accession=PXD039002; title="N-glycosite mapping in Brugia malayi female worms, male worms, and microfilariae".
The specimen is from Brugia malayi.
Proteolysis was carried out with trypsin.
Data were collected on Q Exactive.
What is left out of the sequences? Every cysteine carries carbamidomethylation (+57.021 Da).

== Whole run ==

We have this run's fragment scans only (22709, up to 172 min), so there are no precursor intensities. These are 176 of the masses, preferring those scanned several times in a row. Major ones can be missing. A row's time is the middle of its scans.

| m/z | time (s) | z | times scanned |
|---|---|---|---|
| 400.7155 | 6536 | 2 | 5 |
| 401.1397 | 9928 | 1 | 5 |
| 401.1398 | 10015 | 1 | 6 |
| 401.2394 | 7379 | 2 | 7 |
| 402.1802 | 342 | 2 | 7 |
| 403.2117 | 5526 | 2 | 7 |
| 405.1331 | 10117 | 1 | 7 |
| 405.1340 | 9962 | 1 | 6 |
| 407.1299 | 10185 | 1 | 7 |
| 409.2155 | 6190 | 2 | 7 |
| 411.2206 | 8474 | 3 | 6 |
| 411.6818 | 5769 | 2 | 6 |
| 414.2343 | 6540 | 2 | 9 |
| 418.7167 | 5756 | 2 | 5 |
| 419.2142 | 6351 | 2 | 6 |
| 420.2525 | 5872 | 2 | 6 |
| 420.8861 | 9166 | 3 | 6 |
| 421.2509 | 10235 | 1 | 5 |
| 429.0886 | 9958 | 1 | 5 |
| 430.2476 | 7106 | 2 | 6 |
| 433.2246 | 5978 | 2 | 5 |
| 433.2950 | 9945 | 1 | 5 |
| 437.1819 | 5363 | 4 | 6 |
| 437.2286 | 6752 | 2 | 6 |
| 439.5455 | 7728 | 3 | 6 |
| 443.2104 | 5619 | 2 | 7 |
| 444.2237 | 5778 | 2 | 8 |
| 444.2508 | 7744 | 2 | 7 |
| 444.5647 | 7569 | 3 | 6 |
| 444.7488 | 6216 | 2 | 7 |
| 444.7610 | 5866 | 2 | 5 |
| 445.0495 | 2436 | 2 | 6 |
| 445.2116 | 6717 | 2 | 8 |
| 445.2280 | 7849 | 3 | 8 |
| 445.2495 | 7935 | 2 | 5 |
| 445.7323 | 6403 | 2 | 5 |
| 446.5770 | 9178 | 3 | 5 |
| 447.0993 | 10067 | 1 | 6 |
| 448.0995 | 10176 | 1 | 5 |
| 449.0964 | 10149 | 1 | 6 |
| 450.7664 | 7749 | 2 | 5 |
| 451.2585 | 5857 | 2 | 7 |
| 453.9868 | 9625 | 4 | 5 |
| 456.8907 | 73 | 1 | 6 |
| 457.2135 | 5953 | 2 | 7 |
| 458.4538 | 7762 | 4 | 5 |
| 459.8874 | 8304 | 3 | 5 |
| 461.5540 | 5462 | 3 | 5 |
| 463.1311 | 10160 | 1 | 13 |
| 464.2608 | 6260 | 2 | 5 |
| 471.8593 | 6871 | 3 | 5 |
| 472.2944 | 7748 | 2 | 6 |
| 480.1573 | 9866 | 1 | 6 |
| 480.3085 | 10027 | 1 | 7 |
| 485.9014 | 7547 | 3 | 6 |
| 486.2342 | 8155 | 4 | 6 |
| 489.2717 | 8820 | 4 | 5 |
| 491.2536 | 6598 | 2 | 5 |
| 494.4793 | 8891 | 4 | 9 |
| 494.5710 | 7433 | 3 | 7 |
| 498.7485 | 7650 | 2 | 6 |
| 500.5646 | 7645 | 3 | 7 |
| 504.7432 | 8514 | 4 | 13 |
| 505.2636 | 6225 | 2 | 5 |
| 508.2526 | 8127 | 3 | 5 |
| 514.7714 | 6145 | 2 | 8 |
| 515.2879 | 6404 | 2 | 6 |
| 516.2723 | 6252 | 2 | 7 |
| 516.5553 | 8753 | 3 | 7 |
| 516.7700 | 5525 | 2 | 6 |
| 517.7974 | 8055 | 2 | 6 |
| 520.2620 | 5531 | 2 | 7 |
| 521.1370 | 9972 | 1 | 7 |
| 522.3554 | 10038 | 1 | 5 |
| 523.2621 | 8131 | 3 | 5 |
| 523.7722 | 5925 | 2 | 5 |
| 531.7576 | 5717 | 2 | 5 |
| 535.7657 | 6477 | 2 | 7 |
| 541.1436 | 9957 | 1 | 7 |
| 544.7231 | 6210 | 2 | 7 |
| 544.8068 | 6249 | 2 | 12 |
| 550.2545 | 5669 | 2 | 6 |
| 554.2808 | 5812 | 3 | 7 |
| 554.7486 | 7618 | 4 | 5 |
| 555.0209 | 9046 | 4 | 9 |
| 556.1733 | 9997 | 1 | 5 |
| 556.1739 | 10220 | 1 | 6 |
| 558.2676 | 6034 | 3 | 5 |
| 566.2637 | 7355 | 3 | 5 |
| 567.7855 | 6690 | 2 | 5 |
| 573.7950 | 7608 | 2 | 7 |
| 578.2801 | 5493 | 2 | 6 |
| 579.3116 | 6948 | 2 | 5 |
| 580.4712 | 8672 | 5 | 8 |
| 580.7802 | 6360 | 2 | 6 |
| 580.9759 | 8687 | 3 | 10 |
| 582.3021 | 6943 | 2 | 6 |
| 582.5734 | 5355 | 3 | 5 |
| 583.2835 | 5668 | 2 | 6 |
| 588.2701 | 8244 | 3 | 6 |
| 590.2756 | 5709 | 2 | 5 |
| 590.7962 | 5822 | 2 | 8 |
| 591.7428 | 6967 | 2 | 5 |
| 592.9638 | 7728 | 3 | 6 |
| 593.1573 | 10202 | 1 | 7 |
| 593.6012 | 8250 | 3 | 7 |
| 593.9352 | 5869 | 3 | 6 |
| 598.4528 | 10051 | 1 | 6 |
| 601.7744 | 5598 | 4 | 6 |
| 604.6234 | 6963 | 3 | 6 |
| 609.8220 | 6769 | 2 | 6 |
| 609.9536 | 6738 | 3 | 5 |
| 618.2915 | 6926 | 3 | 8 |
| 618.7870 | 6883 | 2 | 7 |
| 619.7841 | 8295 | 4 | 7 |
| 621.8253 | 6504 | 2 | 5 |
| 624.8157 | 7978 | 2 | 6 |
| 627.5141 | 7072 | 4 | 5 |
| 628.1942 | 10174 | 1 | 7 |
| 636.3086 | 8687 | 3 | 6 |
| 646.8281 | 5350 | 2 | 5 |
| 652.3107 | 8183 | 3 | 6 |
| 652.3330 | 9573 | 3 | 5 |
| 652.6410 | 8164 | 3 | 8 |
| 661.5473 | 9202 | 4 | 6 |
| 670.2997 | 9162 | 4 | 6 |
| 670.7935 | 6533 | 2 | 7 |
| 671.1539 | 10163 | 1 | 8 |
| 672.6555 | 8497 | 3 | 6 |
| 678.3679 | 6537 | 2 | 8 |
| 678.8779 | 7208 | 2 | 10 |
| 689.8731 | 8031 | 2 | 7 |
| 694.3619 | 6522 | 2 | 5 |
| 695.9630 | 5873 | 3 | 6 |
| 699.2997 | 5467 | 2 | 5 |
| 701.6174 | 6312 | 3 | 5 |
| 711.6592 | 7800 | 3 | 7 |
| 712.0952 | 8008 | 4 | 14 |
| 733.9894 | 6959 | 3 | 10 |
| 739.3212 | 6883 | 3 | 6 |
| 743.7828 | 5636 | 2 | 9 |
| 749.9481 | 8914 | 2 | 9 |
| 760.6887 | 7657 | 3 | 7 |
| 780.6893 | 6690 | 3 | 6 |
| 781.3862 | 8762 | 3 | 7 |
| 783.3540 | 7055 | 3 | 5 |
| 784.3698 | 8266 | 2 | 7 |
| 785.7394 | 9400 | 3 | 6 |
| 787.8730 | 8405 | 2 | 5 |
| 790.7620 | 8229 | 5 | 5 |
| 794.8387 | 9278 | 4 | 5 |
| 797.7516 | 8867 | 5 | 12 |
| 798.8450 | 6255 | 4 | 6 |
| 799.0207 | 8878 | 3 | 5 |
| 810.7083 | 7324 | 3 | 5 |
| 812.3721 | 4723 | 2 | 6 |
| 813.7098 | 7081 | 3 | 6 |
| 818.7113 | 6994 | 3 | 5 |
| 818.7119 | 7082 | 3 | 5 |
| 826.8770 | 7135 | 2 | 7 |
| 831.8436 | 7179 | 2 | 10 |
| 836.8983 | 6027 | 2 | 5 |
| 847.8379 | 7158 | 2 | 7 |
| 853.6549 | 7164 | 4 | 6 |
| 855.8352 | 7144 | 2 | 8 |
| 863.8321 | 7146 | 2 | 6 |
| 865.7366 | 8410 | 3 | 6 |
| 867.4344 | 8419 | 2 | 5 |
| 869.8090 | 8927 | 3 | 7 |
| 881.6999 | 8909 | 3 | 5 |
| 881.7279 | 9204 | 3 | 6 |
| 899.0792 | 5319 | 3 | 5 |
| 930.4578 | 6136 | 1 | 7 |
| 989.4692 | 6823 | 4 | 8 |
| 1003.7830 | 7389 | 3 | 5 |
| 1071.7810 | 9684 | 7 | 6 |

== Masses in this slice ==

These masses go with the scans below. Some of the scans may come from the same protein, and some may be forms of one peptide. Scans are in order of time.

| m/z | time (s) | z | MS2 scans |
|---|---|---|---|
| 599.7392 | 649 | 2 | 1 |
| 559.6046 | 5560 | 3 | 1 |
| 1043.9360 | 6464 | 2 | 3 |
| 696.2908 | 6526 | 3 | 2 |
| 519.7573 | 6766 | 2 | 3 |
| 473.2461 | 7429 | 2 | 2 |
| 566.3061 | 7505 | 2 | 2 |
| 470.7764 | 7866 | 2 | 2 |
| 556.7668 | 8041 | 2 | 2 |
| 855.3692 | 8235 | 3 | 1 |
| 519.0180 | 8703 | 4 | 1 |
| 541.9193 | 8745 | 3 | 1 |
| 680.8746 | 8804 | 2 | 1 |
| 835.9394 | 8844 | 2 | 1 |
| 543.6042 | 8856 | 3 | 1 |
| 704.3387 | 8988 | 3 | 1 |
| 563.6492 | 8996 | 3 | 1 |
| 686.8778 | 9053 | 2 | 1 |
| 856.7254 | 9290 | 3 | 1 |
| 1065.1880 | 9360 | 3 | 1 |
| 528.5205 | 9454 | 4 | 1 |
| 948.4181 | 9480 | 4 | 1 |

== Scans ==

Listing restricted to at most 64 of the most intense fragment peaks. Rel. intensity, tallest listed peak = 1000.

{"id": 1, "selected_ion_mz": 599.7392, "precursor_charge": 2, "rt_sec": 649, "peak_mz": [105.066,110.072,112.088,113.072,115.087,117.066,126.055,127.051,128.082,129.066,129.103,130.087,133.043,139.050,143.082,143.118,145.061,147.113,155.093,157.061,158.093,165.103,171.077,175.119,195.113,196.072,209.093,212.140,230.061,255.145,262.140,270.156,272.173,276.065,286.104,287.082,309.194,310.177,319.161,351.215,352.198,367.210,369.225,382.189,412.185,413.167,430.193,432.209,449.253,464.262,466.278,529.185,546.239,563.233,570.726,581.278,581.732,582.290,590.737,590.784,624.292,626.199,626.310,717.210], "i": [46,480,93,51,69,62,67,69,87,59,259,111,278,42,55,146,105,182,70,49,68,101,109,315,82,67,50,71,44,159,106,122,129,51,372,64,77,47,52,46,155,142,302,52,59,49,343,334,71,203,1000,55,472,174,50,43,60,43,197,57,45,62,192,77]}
Annotation: [(175.119, "y(1) +R"), (272.173, "y(2) +P"), (369.225, "y(3) +P"), (466.278, "y(4) +P"), (626.310, "y(5) +C"), (145.061, "b(2) +GS"), (158.093, "y(1)-NH3"), (255.145, "y(2)-NH3"), (351.215, "y(3)-H2O"), (352.198, "y(3)-NH3"), (449.253, "y(4)-NH3"), (127.051, "b(2)-H2O"), (287.082, "b(3)-H2O"), (117.066, "a(2)"), (590.737, "parent-H2O++"), (110.072, "imm(H)"), (112.088, "imm(R-NH3)"), (133.043, "imm(C(cam))")]
Candidate peptides:
- GSCDH[Oxidation]CPPPR, 65%
- other, 35%

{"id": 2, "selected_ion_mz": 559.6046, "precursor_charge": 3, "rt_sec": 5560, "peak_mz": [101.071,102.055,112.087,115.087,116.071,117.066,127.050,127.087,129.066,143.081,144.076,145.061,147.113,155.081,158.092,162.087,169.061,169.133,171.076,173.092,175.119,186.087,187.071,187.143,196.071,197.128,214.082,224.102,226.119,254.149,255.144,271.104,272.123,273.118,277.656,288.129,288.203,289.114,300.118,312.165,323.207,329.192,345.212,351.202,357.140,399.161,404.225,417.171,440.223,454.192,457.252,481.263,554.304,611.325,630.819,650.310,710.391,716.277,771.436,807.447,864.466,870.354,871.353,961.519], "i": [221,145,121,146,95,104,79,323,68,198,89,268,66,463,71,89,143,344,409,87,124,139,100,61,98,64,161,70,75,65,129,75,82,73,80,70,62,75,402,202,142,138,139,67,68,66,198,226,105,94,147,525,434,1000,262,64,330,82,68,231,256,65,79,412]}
Annotation: [(175.119, "y(1) +R"), (329.192, "y(3) +GP"), (457.252, "y(4) +Q"), (554.304, "y(5) +P"), (277.656, "y(5)++"), (611.325, "y(6) +G"), (710.391, "y(7) +V"), (807.447, "y(8) +P"), (404.225, "y(8)++"), (864.466, "y(9) +G"), (961.519, "y(10) +P"), (481.263, "y(10)++"), (630.819, "y(13)++ +P[Oxidation]GE"), (145.061, "b(2) +GS"), (289.114, "b(4) +SG"), (417.171, "b(5) +Q"), (716.277, "b(8) +P[Oxidation]GE"), (870.354, "b(10) +PG"), (158.092, "y(1)-NH3"), (255.144, "y(2)-NH3"), (312.165, "y(3)-NH3"), (440.223, "y(4)-NH3"), (127.050, "b(2)-H2O"), (214.082, "b(3)-H2O"), (271.104, "b(4)-H2O"), (399.161, "b(5)-H2O"), (117.066, "a(2)"), (127.087, "internal-PG-CO"), (143.081, "internal-P[Oxidation]G-CO"), (155.081, "internal-PG"), (169.061, "internal-GE-H2O"), (169.133, "internal-PV-CO"), (171.076, "internal-P[Oxidation]G"), (186.087, "internal-GQ"), (187.071, "internal-GE"), (197.128, "internal-PV"), (226.119, "internal-PQ"), (254.149, "internal-GPV"), (273.118, "internal-SGQ"), (300.118, "internal-P[Oxidation]GE"), (351.202, "internal-PGPV"), (454.192, "internal-P[Oxidation]GEPG"), (101.071, "imm(Q)"), (102.055, "imm(E)"), (112.087, "imm(R-NH3)")]
Candidate peptides:
- GSSGQP[Oxidation]GEPGPVGPQGPR, 70%
- other, 30%

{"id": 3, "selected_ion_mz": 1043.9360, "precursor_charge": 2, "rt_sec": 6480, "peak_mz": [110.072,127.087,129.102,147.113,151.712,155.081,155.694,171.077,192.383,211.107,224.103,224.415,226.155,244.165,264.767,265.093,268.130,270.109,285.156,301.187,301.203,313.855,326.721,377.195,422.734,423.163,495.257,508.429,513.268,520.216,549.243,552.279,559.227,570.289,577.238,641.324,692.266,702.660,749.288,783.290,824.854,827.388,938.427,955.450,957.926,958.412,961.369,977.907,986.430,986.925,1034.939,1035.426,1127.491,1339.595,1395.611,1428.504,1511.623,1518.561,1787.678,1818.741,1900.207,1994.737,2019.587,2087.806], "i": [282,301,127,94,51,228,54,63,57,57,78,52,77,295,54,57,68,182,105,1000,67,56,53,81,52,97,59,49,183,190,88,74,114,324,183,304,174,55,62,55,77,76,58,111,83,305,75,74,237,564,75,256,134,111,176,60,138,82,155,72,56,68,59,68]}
Annotation: [(147.113, "y(1) +K"), (244.165, "y(2) +P"), (301.187, "y(3) +G"), (513.268, "y(5) +PD"), (570.289, "y(6) +G"), (641.324, "y(7) +A"), (827.388, "y(9) +GE"), (955.450, "y(10) +Q"), (1127.491, "y(12) +GD"), (1395.611, "y(15) +GPN"), (957.926, "y(20)++"), (986.430, "y(21)++ +G"), (270.109, "b(3) +DGP"), (577.238, "b(6) +P[Oxidation]GH"), (692.266, "b(7) +D"), (749.288, "b(8) +G"), (129.102, "y(1)-H2O"), (226.155, "y(2)-H2O"), (495.257, "y(5)-H2O"), (552.279, "y(6)-H2O"), (938.427, "y(10)-NH3"), (977.907, "y(21)-NH3++"), (559.227, "b(6)-H2O"), (549.243, "a(6)"), (1034.939, "parent-H2O++"), (1035.426, "parent-NH3++"), (127.087, "internal-GP-CO"), (155.081, "internal-GP"), (171.077, "internal-P[Oxidation]G"), (211.107, "internal-PP[Oxidation]"), (268.130, "internal-GPP[Oxidation]"), (423.163, "internal-P[Oxidation]GHD"), (520.216, "internal-PP[Oxidation]GHD"), (110.072, "imm(H)")]
Candidate peptides:
- DGPP[Oxidation]GHDGPNGDQGEAGPDGPK, 70%
- other, 30%

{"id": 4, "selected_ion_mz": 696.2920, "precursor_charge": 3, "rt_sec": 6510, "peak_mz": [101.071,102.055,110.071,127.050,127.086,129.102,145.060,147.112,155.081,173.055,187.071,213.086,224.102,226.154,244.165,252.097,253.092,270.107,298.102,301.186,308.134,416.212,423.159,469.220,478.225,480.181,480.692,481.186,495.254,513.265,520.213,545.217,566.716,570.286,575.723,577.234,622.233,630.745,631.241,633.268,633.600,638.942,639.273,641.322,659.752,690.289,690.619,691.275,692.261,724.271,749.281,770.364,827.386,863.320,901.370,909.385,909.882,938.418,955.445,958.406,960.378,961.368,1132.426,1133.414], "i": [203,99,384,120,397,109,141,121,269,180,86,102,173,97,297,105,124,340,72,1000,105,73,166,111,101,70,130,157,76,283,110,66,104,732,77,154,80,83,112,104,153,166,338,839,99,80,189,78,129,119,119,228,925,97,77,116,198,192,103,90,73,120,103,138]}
Annotation: [(147.112, "y(1) +K"), (244.165, "y(2) +P"), (301.186, "y(3) +G"), (416.212, "y(4) +D"), (513.265, "y(5) +P"), (570.286, "y(6) +G"), (641.322, "y(7) +A"), (770.364, "y(8) +E"), (827.386, "y(9) +G"), (955.445, "y(10) +Q"), (478.225, "y(10)++"), (909.385, "y(19)++"), (638.942, "y(20)+++ +P"), (173.055, "b(2) +DG"), (270.107, "b(3) +P"), (577.234, "b(6) +P[Oxidation]GH"), (692.261, "b(7) +D"), (749.281, "b(8) +G"), (960.378, "b(10) +PN"), (480.692, "b(10)++"), (1132.426, "b(12) +GD"), (566.716, "b(12)++"), (630.745, "b(13)++ +Q"), (129.102, "y(1)-H2O"), (226.154, "y(2)-H2O"), (495.254, "y(5)-H2O"), (938.418, "y(10)-NH3"), (469.220, "y(10)-H2O++"), (252.097, "b(3)-H2O"), (622.233, "b(13)-NH3++"), (145.060, "a(2)"), (690.289, "parent-H2O+++"), (690.619, "parent-NH3+++"), (127.086, "internal-GP-CO"), (155.081, "internal-GP"), (187.071, "internal-GE"), (213.086, "internal-PD"), (253.092, "internal-HD"), (308.134, "internal-P[Oxidation]GH"), (423.159, "internal-P[Oxidation]GHD"), (480.181, "internal-P[Oxidation]GHDG"), (520.213, "internal-PP[Oxidation]GHD"), (101.071, "imm(Q)"), (102.055, "imm(E)"), (110.071, "imm(H)"), (631.241, "b(13)++ isotope"), (639.273, "y(20)+++ isotope"), (909.882, "y(19)++ isotope")]
Candidate peptides:
- DGPP[Oxidation]GHDGPNGDQGEAGPDGPK, 70%
- other, 30%

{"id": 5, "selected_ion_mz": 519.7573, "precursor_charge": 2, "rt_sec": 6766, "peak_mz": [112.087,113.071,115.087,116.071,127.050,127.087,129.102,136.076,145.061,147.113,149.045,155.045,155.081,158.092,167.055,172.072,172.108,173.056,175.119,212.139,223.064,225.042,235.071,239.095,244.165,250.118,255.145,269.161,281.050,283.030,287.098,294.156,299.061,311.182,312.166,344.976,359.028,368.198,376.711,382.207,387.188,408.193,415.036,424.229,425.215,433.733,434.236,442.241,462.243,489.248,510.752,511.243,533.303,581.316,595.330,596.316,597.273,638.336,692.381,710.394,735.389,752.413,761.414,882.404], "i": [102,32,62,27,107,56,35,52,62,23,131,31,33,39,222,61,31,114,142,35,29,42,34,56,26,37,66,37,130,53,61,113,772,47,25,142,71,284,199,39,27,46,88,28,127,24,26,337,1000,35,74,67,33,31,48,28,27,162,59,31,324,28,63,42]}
Annotation: [(175.119, "y(1) +R"), (442.241, "y(4) +P[Oxidation]GP"), (752.413, "y(7) +PGR"), (376.711, "y(7)++"), (433.733, "y(8)++ +N"), (462.243, "y(9)++ +G"), (173.056, "b(2) +DG"), (287.098, "b(3) +N"), (597.273, "b(6) +PGR"), (158.092, "y(1)-NH3"), (255.145, "y(2)-NH3"), (311.182, "y(3)-H2O"), (312.166, "y(3)-NH3"), (424.229, "y(4)-H2O"), (425.215, "y(4)-NH3"), (581.316, "y(5)-NH3"), (638.336, "y(6)-NH3"), (735.389, "y(7)-NH3"), (368.198, "y(7)-NH3++"), (155.045, "b(2)-H2O"), (145.061, "a(2)"), (510.752, "parent-H2O++"), (511.243, "parent-NH3++"), (127.087, "internal-PG-CO"), (155.081, "internal-PG"), (172.072, "internal-GN"), (112.087, "imm(R-NH3)"), (434.236, "y(8)++ isotope")]
Candidate peptides:
- DGNPGRP[Oxidation]GPR, 75%
- other, 25%

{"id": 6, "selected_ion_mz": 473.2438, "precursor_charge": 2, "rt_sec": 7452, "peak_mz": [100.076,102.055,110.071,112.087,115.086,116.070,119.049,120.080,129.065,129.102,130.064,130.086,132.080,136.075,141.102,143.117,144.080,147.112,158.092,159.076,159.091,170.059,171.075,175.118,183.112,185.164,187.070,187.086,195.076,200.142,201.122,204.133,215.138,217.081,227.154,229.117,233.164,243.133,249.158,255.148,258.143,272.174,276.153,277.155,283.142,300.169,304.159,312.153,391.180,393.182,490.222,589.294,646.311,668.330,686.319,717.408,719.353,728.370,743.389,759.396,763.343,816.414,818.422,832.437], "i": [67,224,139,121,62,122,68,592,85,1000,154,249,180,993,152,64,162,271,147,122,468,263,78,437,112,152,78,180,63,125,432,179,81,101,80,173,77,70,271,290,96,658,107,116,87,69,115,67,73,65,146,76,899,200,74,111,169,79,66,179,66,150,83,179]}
Annotation: [(175.118, "y(1) +R"), (304.159, "y(2) +E"), (490.222, "y(4) +GE"), (589.294, "y(5) +V"), (646.311, "y(6) +G"), (759.396, "y(7) +I"), (300.169, "b(2) +WI"), (158.092, "y(1)-NH3"), (272.174, "a(2)"), (102.055, "imm(E)"), (112.087, "imm(R-NH3)"), (159.091, "imm(W)")]
Candidate peptides:
- WIGVGEER, 99%

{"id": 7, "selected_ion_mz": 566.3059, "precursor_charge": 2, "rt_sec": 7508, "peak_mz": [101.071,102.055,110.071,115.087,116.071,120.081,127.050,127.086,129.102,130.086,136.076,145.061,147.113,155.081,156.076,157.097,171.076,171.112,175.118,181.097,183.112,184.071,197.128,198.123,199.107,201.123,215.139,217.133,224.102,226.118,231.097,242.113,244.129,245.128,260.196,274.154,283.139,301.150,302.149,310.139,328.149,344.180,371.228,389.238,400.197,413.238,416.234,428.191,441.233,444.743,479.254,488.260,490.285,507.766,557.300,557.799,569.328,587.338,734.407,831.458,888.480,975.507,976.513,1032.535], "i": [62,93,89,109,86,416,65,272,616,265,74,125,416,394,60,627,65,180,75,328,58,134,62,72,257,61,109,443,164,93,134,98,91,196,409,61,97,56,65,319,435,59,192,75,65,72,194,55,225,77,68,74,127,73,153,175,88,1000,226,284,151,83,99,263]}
Annotation: [(147.113, "y(1) +K"), (260.196, "y(2) +L"), (389.238, "y(3) +E"), (490.285, "y(4) +T"), (587.338, "y(5) +P"), (734.407, "y(6) +F"), (831.458, "y(7) +P"), (416.234, "y(7)++"), (888.480, "y(8) +G"), (444.743, "y(8)++"), (975.507, "y(9) +S"), (488.260, "y(9)++"), (1032.535, "y(10) +G"), (157.097, "b(2) +VG"), (244.129, "b(3) +S"), (301.150, "b(4) +G"), (130.086, "y(1)-NH3"), (371.228, "y(3)-H2O"), (569.328, "y(5)-H2O"), (479.254, "y(9)-H2O++"), (507.766, "y(10)-H2O++"), (226.118, "b(3)-H2O"), (283.139, "b(4)-H2O"), (129.102, "a(2)"), (557.300, "parent-H2O++"), (127.050, "internal-GS-H2O"), (127.086, "internal-GP-CO"), (145.061, "internal-GS"), (155.081, "internal-GP"), (171.112, "internal-PT-CO"), (181.097, "internal-PT-H2O"), (199.107, "internal-PT"), (217.133, "internal-PF-CO"), (224.102, "internal-SGP-H2O"), (231.097, "internal-TE"), (242.113, "internal-SGP"), (245.128, "internal-PF"), (302.149, "internal-GPF"), (310.139, "internal-PTE-H2O"), (328.149, "internal-PTE"), (344.180, "internal-TEL"), (441.233, "internal-PTEL"), (102.055, "imm(E)"), (120.081, "imm(F)"), (557.799, "parent-H2O++ isotope"), (976.513, "y(9) isotope")]
Candidate peptides:
- VGSGPFPTELK, 99%

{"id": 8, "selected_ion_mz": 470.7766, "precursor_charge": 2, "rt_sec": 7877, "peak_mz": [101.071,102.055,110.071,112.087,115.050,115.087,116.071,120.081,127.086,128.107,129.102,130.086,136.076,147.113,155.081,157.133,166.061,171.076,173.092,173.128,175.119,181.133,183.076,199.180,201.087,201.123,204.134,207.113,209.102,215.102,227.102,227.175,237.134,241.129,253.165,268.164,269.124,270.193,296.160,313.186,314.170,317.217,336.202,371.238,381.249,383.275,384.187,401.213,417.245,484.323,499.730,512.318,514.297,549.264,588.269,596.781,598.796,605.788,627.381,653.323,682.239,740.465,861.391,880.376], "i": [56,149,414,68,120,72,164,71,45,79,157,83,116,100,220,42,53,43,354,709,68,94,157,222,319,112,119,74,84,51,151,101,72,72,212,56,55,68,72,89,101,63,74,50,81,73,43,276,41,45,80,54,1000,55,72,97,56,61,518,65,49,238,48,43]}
Annotation: [(116.071, "y(1) +P"), (401.213, "y(3) +RE"), (514.297, "y(4) +L"), (627.381, "y(5) +I"), (740.465, "y(6) +L"), (201.087, "b(2) +EA"), (314.170, "b(3) +L"), (227.102, "y(2)-H2O"), (384.187, "y(3)-NH3"), (183.076, "b(2)-H2O"), (296.160, "b(3)-H2O"), (102.055, "a(1)"), (173.092, "a(2)"), (199.180, "internal-LI-CO"), (227.175, "internal-LI"), (270.193, "internal-LR"), (383.275, "internal-ILR"), (512.318, "internal-ILRE"), (112.087, "imm(R-NH3)")]
Candidate peptides:
- EALILREP, 99%

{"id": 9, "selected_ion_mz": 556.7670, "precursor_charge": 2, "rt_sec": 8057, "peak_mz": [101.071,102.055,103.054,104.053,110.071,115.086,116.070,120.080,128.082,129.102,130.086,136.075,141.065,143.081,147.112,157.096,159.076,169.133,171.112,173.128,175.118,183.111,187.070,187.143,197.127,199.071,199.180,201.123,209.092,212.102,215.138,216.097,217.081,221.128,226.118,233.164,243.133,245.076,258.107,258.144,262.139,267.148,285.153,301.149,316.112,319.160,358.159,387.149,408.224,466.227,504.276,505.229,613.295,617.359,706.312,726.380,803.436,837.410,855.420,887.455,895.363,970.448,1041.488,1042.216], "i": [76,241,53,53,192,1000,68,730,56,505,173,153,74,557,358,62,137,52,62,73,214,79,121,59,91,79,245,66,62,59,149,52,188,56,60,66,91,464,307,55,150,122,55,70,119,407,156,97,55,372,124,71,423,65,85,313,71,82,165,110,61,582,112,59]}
Annotation: [(147.112, "y(1) +K"), (262.139, "y(2) +D"), (319.160, "y(3) +G"), (466.227, "y(4) +F"), (613.295, "y(5) +F"), (726.380, "y(6) +L"), (855.420, "y(7) +E"), (970.448, "y(8) +D"), (1041.488, "y(9) +A"), (143.081, "b(2) +AA"), (258.107, "b(3) +D"), (387.149, "b(4) +E"), (129.102, "y(1)-H2O"), (130.086, "y(1)-NH3"), (301.149, "y(3)-H2O"), (837.410, "y(7)-H2O"), (115.086, "a(2)"), (159.076, "internal-AD-CO"), (187.070, "internal-AD"), (215.138, "internal-EL-CO"), (217.081, "internal-DE-CO"), (243.133, "internal-EL"), (245.076, "internal-DE"), (316.112, "internal-ADE"), (358.159, "internal-DEL"), (408.224, "internal-LFF"), (505.229, "internal-DELF"), (102.055, "imm(E)"), (120.080, "imm(F)")]
Candidate peptides:
- AADELFFGDK, 99%

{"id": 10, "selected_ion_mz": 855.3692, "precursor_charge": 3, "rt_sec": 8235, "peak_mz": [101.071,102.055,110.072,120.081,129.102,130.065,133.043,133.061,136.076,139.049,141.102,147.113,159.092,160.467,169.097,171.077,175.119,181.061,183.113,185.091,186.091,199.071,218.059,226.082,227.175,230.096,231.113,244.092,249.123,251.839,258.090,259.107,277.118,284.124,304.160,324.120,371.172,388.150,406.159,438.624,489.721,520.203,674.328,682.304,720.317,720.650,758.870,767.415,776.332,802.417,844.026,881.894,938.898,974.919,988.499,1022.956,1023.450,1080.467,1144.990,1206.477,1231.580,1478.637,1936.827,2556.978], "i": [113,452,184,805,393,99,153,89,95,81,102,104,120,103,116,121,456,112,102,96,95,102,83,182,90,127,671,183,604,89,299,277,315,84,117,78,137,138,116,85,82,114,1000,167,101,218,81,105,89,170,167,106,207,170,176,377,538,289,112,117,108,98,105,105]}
Annotation: [(175.119, "y(1) +R"), (304.160, "y(2) +E"), (674.328, "y(5) +PCI"), (802.417, "y(6) +K"), (988.499, "y(7) +W"), (1231.580, "y(9) +NE"), (938.898, "y(15)++"), (1022.956, "y(17)++ +PA"), (720.317, "y(18)+++ +N"), (277.118, "b(2) +EF"), (406.159, "b(3) +E"), (520.203, "b(4) +N"), (259.107, "b(2)-H2O"), (388.150, "b(3)-H2O"), (102.055, "a(1)"), (249.123, "a(2)"), (141.102, "internal-PA-CO"), (169.097, "internal-PA"), (218.059, "internal-CG"), (226.082, "internal-EN-H2O"), (230.096, "internal-PC-CO"), (244.092, "internal-EN"), (258.090, "internal-PC"), (284.124, "internal-PAD"), (371.172, "internal-PCI"), (101.071, "imm(Q)"), (120.081, "imm(F)"), (133.043, "imm(C(cam))"), (159.092, "imm(W)"), (720.650, "y(18)+++ isotope"), (1023.450, "y(17)++ isotope")]
Candidate peptides:
- EFENPADCGNQANEWKPCIER, 99%

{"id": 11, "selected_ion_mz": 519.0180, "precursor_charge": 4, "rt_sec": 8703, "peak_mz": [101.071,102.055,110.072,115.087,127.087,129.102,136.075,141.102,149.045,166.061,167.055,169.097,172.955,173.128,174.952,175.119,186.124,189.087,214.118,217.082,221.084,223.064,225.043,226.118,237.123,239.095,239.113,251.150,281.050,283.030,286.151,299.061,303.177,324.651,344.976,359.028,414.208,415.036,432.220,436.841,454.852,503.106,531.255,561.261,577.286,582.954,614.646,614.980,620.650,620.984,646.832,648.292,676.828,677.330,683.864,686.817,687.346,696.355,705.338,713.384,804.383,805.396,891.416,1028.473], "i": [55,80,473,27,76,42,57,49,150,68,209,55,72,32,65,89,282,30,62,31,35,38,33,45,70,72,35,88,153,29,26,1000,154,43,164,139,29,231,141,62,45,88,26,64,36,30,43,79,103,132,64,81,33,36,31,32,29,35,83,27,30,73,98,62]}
Annotation: [(175.119, "y(1) +R"), (303.177, "y(2) +Q"), (432.220, "y(3) +E"), (561.261, "y(4) +E"), (648.292, "y(5) +S"), (324.651, "y(5)++"), (804.383, "y(7) +GV"), (891.416, "y(8) +S"), (1028.473, "y(9) +H"), (676.828, "y(12)++ +PQV"), (705.338, "y(13)++ +G"), (805.396, "y(15)++ +TV"), (582.954, "y(16)+++ +H"), (620.650, "y(17)+++ +I"), (214.118, "b(2) +NV"), (713.384, "b(14)++"), (286.151, "y(2)-NH3"), (414.208, "y(3)-H2O"), (186.124, "a(2)"), (101.071, "imm(Q)"), (102.055, "imm(E)"), (110.072, "imm(H)"), (620.984, "y(17)+++ isotope"), (677.330, "y(12)++ isotope")]
Candidate peptides:
- NVIHTVGPQVHSGVSEEQR, 99%

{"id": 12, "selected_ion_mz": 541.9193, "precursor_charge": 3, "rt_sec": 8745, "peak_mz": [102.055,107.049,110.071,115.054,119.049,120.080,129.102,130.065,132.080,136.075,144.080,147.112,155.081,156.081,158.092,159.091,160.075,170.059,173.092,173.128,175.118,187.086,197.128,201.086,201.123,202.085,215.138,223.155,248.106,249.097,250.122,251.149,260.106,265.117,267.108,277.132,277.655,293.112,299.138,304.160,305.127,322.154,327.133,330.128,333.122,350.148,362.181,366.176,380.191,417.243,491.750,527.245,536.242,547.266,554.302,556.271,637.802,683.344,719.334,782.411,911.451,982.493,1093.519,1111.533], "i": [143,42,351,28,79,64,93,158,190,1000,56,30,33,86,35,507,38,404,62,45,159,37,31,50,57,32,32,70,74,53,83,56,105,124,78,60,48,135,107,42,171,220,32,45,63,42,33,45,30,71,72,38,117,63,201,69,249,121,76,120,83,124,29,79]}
Annotation: [(175.118, "y(1) +R"), (304.160, "y(2) +E"), (417.243, "y(3) +I"), (554.302, "y(4) +H"), (277.655, "y(4)++"), (683.344, "y(5) +E"), (782.411, "y(6) +V"), (911.451, "y(7) +E"), (982.493, "y(8) +A"), (491.750, "y(8)++"), (1111.533, "y(9) +E"), (556.271, "y(9)++"), (637.802, "y(10)++ +Y"), (719.334, "y(11)++ +Y"), (350.148, "b(2) +WY"), (158.092, "y(1)-NH3"), (1093.519, "y(9)-H2O"), (547.266, "y(9)-H2O++"), (322.154, "a(2)"), (536.242, "parent-NH3+++"), (173.092, "internal-EA-CO"), (201.086, "internal-EA"), (223.155, "internal-HI-CO"), (249.097, "internal-EH-H2O"), (251.149, "internal-HI"), (265.117, "internal-YE-CO"), (267.108, "internal-EH"), (293.112, "internal-YE"), (299.138, "internal-YY-CO"), (327.133, "internal-YY"), (330.128, "internal-EAE"), (362.181, "internal-EHI-H2O"), (366.176, "internal-VEH"), (380.191, "internal-EHI"), (102.055, "imm(E)"), (110.071, "imm(H)"), (136.075, "imm(Y)"), (159.091, "imm(W)")]
Candidate peptides:
- WYYEAEVEHIER, 99%

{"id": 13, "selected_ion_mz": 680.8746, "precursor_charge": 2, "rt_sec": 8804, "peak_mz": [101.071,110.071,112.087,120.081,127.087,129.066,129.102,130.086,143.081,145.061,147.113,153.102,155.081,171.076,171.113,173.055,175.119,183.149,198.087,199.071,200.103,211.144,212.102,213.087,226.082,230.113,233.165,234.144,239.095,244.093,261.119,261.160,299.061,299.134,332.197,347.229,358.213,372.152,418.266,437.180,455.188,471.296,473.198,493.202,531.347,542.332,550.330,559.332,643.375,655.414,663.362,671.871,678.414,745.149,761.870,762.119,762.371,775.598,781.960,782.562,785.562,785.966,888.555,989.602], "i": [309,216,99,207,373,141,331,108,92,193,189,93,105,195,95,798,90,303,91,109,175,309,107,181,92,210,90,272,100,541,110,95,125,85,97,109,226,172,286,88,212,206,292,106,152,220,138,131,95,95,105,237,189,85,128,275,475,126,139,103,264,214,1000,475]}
Annotation: [(147.113, "y(1) +K"), (234.144, "y(2) +S"), (347.229, "y(3) +L"), (418.266, "y(4) +A"), (531.347, "y(5) +L"), (678.414, "y(6) +F"), (888.555, "y(8) +PL"), (989.602, "y(9) +T"), (559.332, "y(10)++ +Q"), (173.055, "b(2) +DG"), (244.093, "b(3) +A"), (372.152, "b(4) +Q"), (473.198, "b(5) +T"), (129.102, "y(1)-H2O"), (130.086, "y(1)-NH3"), (550.330, "y(10)-H2O++"), (226.082, "b(3)-H2O"), (455.188, "b(5)-H2O"), (145.061, "a(2)"), (671.871, "parent-H2O++"), (129.066, "internal-GA"), (183.149, "internal-PL-CO"), (200.103, "internal-AQ"), (211.144, "internal-PL"), (212.102, "internal-QT-H2O"), (230.113, "internal-QT"), (233.165, "internal-LF-CO"), (261.160, "internal-LF"), (332.197, "internal-FLA"), (358.213, "internal-PLF"), (471.296, "internal-PLFL"), (542.332, "internal-PLFLA"), (655.414, "internal-PLFLAL"), (101.071, "imm(Q)"), (120.081, "imm(F)")]
Candidate peptides:
- DGAQTPLFLALSK, 99%

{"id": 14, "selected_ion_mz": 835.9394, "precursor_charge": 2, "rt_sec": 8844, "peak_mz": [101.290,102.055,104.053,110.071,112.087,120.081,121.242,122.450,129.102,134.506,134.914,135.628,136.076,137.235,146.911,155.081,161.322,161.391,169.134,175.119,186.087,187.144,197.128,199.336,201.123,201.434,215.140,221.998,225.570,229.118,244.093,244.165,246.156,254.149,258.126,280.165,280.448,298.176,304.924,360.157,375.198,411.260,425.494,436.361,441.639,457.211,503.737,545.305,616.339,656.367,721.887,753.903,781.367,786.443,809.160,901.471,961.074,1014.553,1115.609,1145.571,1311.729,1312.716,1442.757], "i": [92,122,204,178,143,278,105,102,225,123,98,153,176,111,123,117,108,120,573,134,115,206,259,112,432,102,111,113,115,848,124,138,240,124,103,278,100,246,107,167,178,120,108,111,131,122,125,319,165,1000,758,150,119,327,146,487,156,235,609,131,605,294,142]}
Annotation: [(175.119, "y(1) +R"), (246.156, "y(2) +A"), (375.198, "y(3) +E"), (545.305, "y(5) +GL"), (616.339, "y(6) +A"), (786.443, "y(8) +AV"), (901.471, "y(9) +D"), (1014.553, "y(10) +I"), (1115.609, "y(11) +T"), (1311.729, "y(13) +PV"), (656.367, "y(13)++"), (1442.757, "y(14) +M"), (721.887, "y(14)++"), (229.118, "b(2) +VE"), (360.157, "b(3) +M"), (457.211, "b(4) +P"), (201.123, "a(2)"), (169.134, "internal-PV-CO"), (187.144, "internal-TI-CO"), (197.128, "internal-PV"), (215.140, "internal-TI"), (280.165, "internal-PVT-H2O"), (298.176, "internal-PVT"), (411.260, "internal-PVTI"), (102.055, "imm(E)"), (104.053, "imm(M)"), (112.087, "imm(R-NH3)")]
Candidate peptides:
- VEMPVTIDAVAGLEAR, 99%

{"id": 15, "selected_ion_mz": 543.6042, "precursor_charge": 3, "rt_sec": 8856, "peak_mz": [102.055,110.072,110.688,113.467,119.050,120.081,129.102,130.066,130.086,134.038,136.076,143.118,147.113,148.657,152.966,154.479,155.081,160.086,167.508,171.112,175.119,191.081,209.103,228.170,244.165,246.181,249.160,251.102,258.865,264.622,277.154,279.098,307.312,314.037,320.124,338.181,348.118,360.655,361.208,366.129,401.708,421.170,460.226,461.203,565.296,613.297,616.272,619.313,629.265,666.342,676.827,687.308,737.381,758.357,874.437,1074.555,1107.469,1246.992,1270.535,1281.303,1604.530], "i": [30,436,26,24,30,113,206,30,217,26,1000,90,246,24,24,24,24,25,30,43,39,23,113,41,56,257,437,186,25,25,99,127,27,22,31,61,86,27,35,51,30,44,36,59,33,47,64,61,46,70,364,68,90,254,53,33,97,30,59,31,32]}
Annotation: [(147.113, "y(1) +K"), (246.181, "y(2) +V"), (361.208, "y(3) +D"), (565.296, "y(5) +GF"), (666.342, "y(6) +T"), (737.381, "y(7) +A"), (874.437, "y(8) +H"), (1074.555, "y(10) +SL"), (619.313, "y(11)++ +Y"), (676.827, "y(12)++ +D"), (758.357, "y(13)++ +Y"), (277.154, "b(2) +LY"), (129.102, "y(1)-H2O"), (130.086, "y(1)-NH3"), (228.170, "y(2)-H2O"), (249.160, "a(2)"), (209.103, "internal-HA"), (251.102, "internal-YS"), (279.098, "internal-YD"), (320.124, "internal-GFD"), (338.181, "internal-SLH"), (348.118, "internal-DYS-H2O"), (366.129, "internal-DYS"), (421.170, "internal-TGFD"), (110.072, "imm(H)"), (120.081, "imm(F)"), (136.076, "imm(Y)")]
Candidate peptides:
- LYDYSLHATGFDVK, 99%

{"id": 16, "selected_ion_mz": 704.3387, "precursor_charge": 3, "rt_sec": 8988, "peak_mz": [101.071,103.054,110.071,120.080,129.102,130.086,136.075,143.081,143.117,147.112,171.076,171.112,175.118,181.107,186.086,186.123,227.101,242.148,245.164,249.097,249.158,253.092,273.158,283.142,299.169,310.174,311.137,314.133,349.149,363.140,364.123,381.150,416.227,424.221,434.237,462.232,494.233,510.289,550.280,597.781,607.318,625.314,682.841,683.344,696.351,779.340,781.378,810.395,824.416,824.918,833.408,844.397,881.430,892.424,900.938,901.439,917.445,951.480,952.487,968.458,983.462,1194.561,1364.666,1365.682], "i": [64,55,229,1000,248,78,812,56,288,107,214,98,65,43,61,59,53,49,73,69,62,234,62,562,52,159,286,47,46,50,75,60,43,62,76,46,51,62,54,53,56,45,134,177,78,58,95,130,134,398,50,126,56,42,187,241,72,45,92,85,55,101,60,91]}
Annotation: [(147.112, "y(1) +K"), (310.174, "y(2) +Y"), (510.289, "y(4) +SI"), (625.314, "y(5) +D"), (696.351, "y(6) +A"), (810.395, "y(7) +N"), (881.430, "y(8) +A"), (968.458, "y(9) +S"), (1194.561, "y(11) +PE"), (597.781, "y(11)++"), (844.397, "y(15)++"), (900.938, "y(16)++ +I"), (311.137, "b(2) +FY"), (424.221, "b(3) +I"), (917.445, "b(7)"), (129.102, "y(1)-H2O"), (130.086, "y(1)-NH3"), (779.340, "y(14)-NH3++"), (283.142, "a(2)"), (186.086, "internal-AN"), (227.101, "internal-PE"), (242.148, "internal-LQ"), (253.092, "internal-HD"), (314.133, "internal-PES"), (381.150, "internal-QHD"), (494.233, "internal-LQHD"), (101.071, "imm(Q)"), (110.071, "imm(H)"), (120.080, "imm(F)"), (136.075, "imm(Y)"), (901.439, "y(16)++ isotope")]
Candidate peptides:
- FYILQHDPESANADSIYK, 99%

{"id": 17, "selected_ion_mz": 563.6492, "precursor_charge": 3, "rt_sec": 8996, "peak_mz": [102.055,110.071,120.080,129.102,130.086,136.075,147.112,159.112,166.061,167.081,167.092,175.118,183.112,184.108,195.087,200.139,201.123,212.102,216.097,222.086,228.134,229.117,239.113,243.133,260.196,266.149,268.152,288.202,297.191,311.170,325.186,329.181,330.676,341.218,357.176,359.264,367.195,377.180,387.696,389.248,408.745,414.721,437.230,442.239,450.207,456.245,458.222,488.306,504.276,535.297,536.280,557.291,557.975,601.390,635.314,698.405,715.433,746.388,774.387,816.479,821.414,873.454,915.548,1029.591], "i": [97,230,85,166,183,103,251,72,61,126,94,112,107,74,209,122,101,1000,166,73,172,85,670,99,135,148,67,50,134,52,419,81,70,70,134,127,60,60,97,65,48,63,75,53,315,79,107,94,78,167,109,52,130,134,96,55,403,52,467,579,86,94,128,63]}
Annotation: [(147.112, "y(1) +K"), (260.196, "y(2) +I"), (359.264, "y(3) +V"), (488.306, "y(4) +E"), (601.390, "y(5) +L"), (715.433, "y(6) +N"), (816.479, "y(7) +T"), (408.745, "y(7)++"), (915.548, "y(8) +V"), (1029.591, "y(9) +N"), (239.113, "b(2) +TH"), (450.207, "b(4) +PN"), (330.676, "b(6)++ +IP"), (774.387, "b(7) +N"), (387.696, "b(7)++"), (873.454, "b(8) +V"), (437.230, "b(8)++"), (129.102, "y(1)-H2O"), (130.086, "y(1)-NH3"), (698.405, "y(6)-NH3"), (746.388, "a(7)"), (557.975, "parent-NH3+++"), (183.112, "internal-VT-H2O"), (184.108, "internal-PN-CO"), (200.139, "internal-NI-CO"), (201.123, "internal-VT"), (212.102, "internal-PN"), (216.097, "internal-TN"), (228.134, "internal-NI"), (229.117, "internal-EV"), (243.133, "internal-LE"), (311.170, "internal-PNV"), (325.186, "internal-PNI"), (329.181, "internal-TNL"), (357.176, "internal-NLE"), (456.245, "internal-NLEV"), (458.222, "internal-TNLE"), (536.280, "internal-PNIPN"), (102.055, "imm(E)"), (110.071, "imm(H)")]
Candidate peptides:
- THPNIPNVTNLEVIK, 99%

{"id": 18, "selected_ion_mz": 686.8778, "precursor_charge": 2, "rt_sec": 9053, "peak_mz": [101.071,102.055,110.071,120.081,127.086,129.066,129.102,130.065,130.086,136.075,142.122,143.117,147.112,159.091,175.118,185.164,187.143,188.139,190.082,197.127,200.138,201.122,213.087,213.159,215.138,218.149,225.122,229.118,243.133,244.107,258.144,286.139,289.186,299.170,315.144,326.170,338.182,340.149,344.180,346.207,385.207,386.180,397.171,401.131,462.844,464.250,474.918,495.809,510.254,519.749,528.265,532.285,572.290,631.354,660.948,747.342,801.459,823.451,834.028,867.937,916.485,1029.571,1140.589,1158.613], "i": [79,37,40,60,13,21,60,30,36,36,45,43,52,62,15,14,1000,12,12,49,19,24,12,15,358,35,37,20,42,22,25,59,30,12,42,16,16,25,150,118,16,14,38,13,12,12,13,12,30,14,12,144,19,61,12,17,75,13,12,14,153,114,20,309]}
Annotation: [(147.112, "y(1) +K"), (218.149, "y(2) +A"), (289.186, "y(3) +A"), (346.207, "y(4) +G"), (532.285, "y(5) +W"), (631.354, "y(6) +V"), (801.459, "y(8) +GL"), (916.485, "y(9) +D"), (1029.571, "y(10) +L"), (1158.613, "y(11) +E"), (215.138, "b(2) +TI"), (344.180, "b(3) +E"), (572.290, "b(5) +LD"), (129.102, "y(1)-H2O"), (130.086, "y(1)-NH3"), (200.138, "y(2)-H2O"), (201.122, "y(2)-NH3"), (197.127, "b(2)-H2O"), (326.170, "b(3)-H2O"), (823.451, "b(8)-H2O"), (187.143, "a(2)"), (101.071, "internal-GA-CO"), (129.066, "internal-GA"), (185.164, "internal-LV-CO"), (213.159, "internal-LV"), (225.122, "internal-IE-H2O"), (229.118, "internal-LD"), (243.133, "internal-IE"), (244.107, "internal-WG"), (286.139, "internal-LDG"), (315.144, "internal-WGA"), (385.207, "internal-DGLV"), (386.180, "internal-WGAA"), (102.055, "imm(E)"), (159.091, "imm(W)")]
Candidate peptides:
- TIELDGLVWGAAK, 99%

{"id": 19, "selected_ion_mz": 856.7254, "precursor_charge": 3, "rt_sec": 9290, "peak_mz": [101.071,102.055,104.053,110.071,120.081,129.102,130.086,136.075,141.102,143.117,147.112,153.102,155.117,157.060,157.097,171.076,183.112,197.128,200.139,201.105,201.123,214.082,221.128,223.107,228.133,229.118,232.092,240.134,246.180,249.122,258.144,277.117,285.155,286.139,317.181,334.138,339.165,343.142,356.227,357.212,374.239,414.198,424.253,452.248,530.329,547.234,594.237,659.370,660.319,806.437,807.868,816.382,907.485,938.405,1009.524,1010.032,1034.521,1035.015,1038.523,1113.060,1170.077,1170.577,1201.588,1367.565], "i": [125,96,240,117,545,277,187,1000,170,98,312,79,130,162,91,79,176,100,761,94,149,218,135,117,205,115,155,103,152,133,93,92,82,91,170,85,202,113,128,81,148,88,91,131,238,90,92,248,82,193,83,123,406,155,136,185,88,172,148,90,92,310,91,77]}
Annotation: [(147.112, "y(1) +K"), (246.180, "y(2) +V"), (374.239, "y(3) +Q"), (530.329, "y(5) +GV"), (659.370, "y(6) +E"), (806.437, "y(7) +F"), (907.485, "y(8) +T"), (1038.523, "y(9) +M"), (1201.588, "y(10) +Y"), (232.092, "b(3) +SSG"), (547.234, "b(6) +LSD"), (660.319, "b(7) +L"), (938.405, "b(9) +YD"), (1367.565, "b(13)"), (129.102, "y(1)-H2O"), (130.086, "y(1)-NH3"), (356.227, "y(3)-H2O"), (357.212, "y(3)-NH3"), (157.060, "b(2)-H2O"), (214.082, "b(3)-H2O"), (414.198, "b(5)-H2O"), (157.097, "internal-GV"), (183.112, "internal-LS-H2O"), (200.139, "internal-VQ-CO"), (201.123, "internal-LS"), (221.128, "internal-TF-CO"), (228.133, "internal-VQ"), (229.118, "internal-DL"), (240.134, "internal-SGL-H2O"), (249.122, "internal-TF"), (258.144, "internal-SGL"), (277.117, "internal-FE"), (285.155, "internal-GVQ"), (286.139, "internal-EGV"), (334.138, "internal-FEG"), (343.142, "internal-PMN"), (101.071, "imm(Q)"), (102.055, "imm(E)"), (104.053, "imm(M)"), (120.081, "imm(F)"), (136.075, "imm(Y)")]
Candidate peptides:
- SSGLSDLYDPMNSYMTFEGVQVK, 99%

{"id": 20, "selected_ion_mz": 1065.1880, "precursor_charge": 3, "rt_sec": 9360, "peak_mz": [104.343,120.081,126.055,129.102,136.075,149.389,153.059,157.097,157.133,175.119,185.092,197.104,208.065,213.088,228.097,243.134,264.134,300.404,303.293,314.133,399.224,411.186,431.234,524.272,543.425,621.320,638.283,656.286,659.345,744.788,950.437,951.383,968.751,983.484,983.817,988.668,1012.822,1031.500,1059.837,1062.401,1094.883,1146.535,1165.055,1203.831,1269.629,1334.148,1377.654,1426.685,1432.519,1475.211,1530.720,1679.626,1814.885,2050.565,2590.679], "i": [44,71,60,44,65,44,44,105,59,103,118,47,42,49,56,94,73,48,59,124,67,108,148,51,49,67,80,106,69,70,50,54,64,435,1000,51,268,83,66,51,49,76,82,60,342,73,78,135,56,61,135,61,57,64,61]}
Annotation: [(175.119, "y(1) +R"), (431.234, "y(3) +QQ"), (659.345, "y(5) +LD"), (1031.500, "y(8) +DKE"), (1146.535, "y(9) +D"), (1530.720, "y(13)"), (1269.629, "y(22)++"), (1334.148, "y(23)++ +E"), (1377.654, "y(24)++ +S"), (983.484, "y(26)+++ +PP"), (656.286, "b(7)"), (228.097, "b(3)-H2O"), (314.133, "internal-PSE"), (411.186, "internal-PPSE"), (524.272, "internal-PSEPL"), (621.320, "internal-PPSEPL"), (983.817, "y(26)+++ isotope")]
Candidate peptides:
- SASPPSEPLPSEIEEIAAIEDDKELDQQR, 90%

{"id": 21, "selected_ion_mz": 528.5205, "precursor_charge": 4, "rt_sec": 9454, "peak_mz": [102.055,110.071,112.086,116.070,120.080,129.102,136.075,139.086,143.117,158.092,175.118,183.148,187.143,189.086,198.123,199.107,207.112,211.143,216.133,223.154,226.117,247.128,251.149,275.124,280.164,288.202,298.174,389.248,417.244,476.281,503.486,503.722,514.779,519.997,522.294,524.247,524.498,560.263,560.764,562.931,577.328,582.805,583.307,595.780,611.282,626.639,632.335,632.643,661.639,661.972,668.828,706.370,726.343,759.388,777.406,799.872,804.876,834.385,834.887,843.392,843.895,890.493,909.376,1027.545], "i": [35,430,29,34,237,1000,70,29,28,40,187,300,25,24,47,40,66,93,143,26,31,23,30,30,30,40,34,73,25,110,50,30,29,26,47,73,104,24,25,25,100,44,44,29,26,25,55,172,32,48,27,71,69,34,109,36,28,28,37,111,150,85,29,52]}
Annotation: [(175.118, "y(1) +R"), (288.202, "y(2) +I"), (389.248, "y(3) +T"), (476.281, "y(4) +S"), (577.328, "y(5) +T"), (706.370, "y(6) +E"), (777.406, "y(7) +A"), (890.493, "y(8) +L"), (1027.545, "y(9) +H"), (582.805, "y(10)++ +H"), (668.828, "y(12)++ +GD"), (726.343, "y(13)++ +D"), (799.872, "y(14)++ +F"), (843.392, "y(15)++ +S"), (632.643, "y(17)+++ +PI"), (216.133, "b(2) +SK"), (611.282, "b(11)++"), (158.092, "y(1)-NH3"), (280.164, "y(5)-H2O++"), (759.388, "y(7)-H2O"), (834.385, "y(15)-H2O++"), (834.887, "y(15)-NH3++"), (198.123, "b(2)-H2O"), (199.107, "b(2)-NH3"), (183.148, "internal-PI-CO"), (189.086, "internal-TS"), (211.143, "internal-PI"), (223.154, "internal-HL-CO"), (247.128, "internal-HH-CO"), (251.149, "internal-HL"), (275.124, "internal-HH"), (298.174, "internal-PIS"), (102.055, "imm(E)"), (110.071, "imm(H)"), (112.086, "imm(R-NH3)"), (120.080, "imm(F)"), (583.307, "y(10)++ isotope"), (843.895, "y(15)++ isotope")]
Candidate peptides:
- SKPISFDGDHHLAETSTIR, 98%

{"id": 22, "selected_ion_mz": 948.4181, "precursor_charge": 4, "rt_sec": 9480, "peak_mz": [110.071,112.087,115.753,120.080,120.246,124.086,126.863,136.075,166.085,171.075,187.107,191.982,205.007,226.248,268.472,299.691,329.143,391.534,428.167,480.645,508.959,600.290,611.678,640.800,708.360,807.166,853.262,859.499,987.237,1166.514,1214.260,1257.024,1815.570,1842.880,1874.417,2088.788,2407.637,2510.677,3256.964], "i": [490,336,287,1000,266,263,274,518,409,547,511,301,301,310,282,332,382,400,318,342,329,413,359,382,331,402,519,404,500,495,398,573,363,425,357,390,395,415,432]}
Annotation: no ion series assigned
Candidate peptides: no reliable match

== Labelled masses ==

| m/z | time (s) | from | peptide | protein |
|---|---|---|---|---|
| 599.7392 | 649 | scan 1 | GSCDH[Oxidation]CPPPR (uncertain) | bma-col-181, if the peptide is right |
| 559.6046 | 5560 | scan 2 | GSSGQP[Oxidation]GEPGPVGPQGPR (uncertain) | bma-col-181, if the peptide is right |
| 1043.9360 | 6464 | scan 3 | DGPP[Oxidation]GHDGPNGDQGEAGPDGPK (uncertain) | bma-col-181, if the peptide is right |
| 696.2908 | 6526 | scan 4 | DGPP[Oxidation]GHDGPNGDQGEAGPDGPK (uncertain) | bma-col-181, if the peptide is right |
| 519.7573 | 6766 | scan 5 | DGNPGRP[Oxidation]GPR (uncertain) | bma-col-181, if the peptide is right |
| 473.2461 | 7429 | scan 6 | WIGVGEER | Bm1_50695 |
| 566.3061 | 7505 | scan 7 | VGSGPFPTELK | Bm1_50695 |
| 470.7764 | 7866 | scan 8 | EALILREP | Bm1_50695 |
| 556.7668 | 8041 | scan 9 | AADELFFGDK | bma-eef-1b.1.1 |
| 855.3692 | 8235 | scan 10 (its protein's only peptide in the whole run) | EFENPADCGNQANEWKPCIER | Bm2848 (A0A0H5S6R9) (rests on one peptide) |
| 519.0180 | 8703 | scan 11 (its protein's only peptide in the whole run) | NVIHTVGPQVHSGVSEEQR | Bm1692 (A0A0H5S8S4) (rests on one peptide) |
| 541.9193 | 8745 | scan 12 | WYYEAEVEHIER | Bma-unc-68 |
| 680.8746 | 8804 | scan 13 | DGAQTPLFLALSK | Bm2229 (A0A0K0J508) |
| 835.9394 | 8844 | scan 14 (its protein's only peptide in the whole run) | VEMPVTIDAVAGLEAR | Adenine phosphoribosyltransferase (A0A0K0IZE9) (rests on one peptide) |
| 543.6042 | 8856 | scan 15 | LYDYSLHATGFDVK | Bm2229 (A0A0K0J508) |
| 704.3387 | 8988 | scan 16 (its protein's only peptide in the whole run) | FYILQHDPESANADSIYK | Bma-glod-4 (rests on one peptide) |
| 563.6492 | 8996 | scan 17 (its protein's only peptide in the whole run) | THPNIPNVTNLEVIK | bma-rps-10 (rests on one peptide) |
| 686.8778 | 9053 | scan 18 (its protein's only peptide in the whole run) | TIELDGLVWGAAK | Bm13887 (A0A1I9GD24) (rests on one peptide) |
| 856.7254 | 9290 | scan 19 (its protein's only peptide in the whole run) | SSGLSDLYDPMNSYMTFEGVQVK | bma-ran-4 (rests on one peptide) |
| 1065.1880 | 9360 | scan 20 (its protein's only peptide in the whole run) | SASPPSEPLPSEIEEIAAIEDDKELDQQR | PID domain-containing protein (A0A4E9FCV7) (rests on one peptide) |
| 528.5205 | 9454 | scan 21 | SKPISFDGDHHLAETSTIR | Bma-unc-68 |
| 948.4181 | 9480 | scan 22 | unknown | - |

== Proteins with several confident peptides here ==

- Scans 6, 7 and 8: 3 peptides of Adenylosuccinate synthetase (Bm1_50695, A8QE42). These scans cover residues 282-292 and 420-435 of its 435 residues.
- Scans 12 and 21: 2 peptides of BMA-UNC-68, isoform i; BMA-UNC-68, isoform j (Bma-unc-68, A0A1P6C3Y0). These scans cover residues 659-670 and 1365-1383 of its 5034 residues.
- Scans 13 and 15: 2 peptides of Bm2229 (Bm2229, A0A0K0J508). These scans cover residues 275-287 and 318-331 of its 333 residues.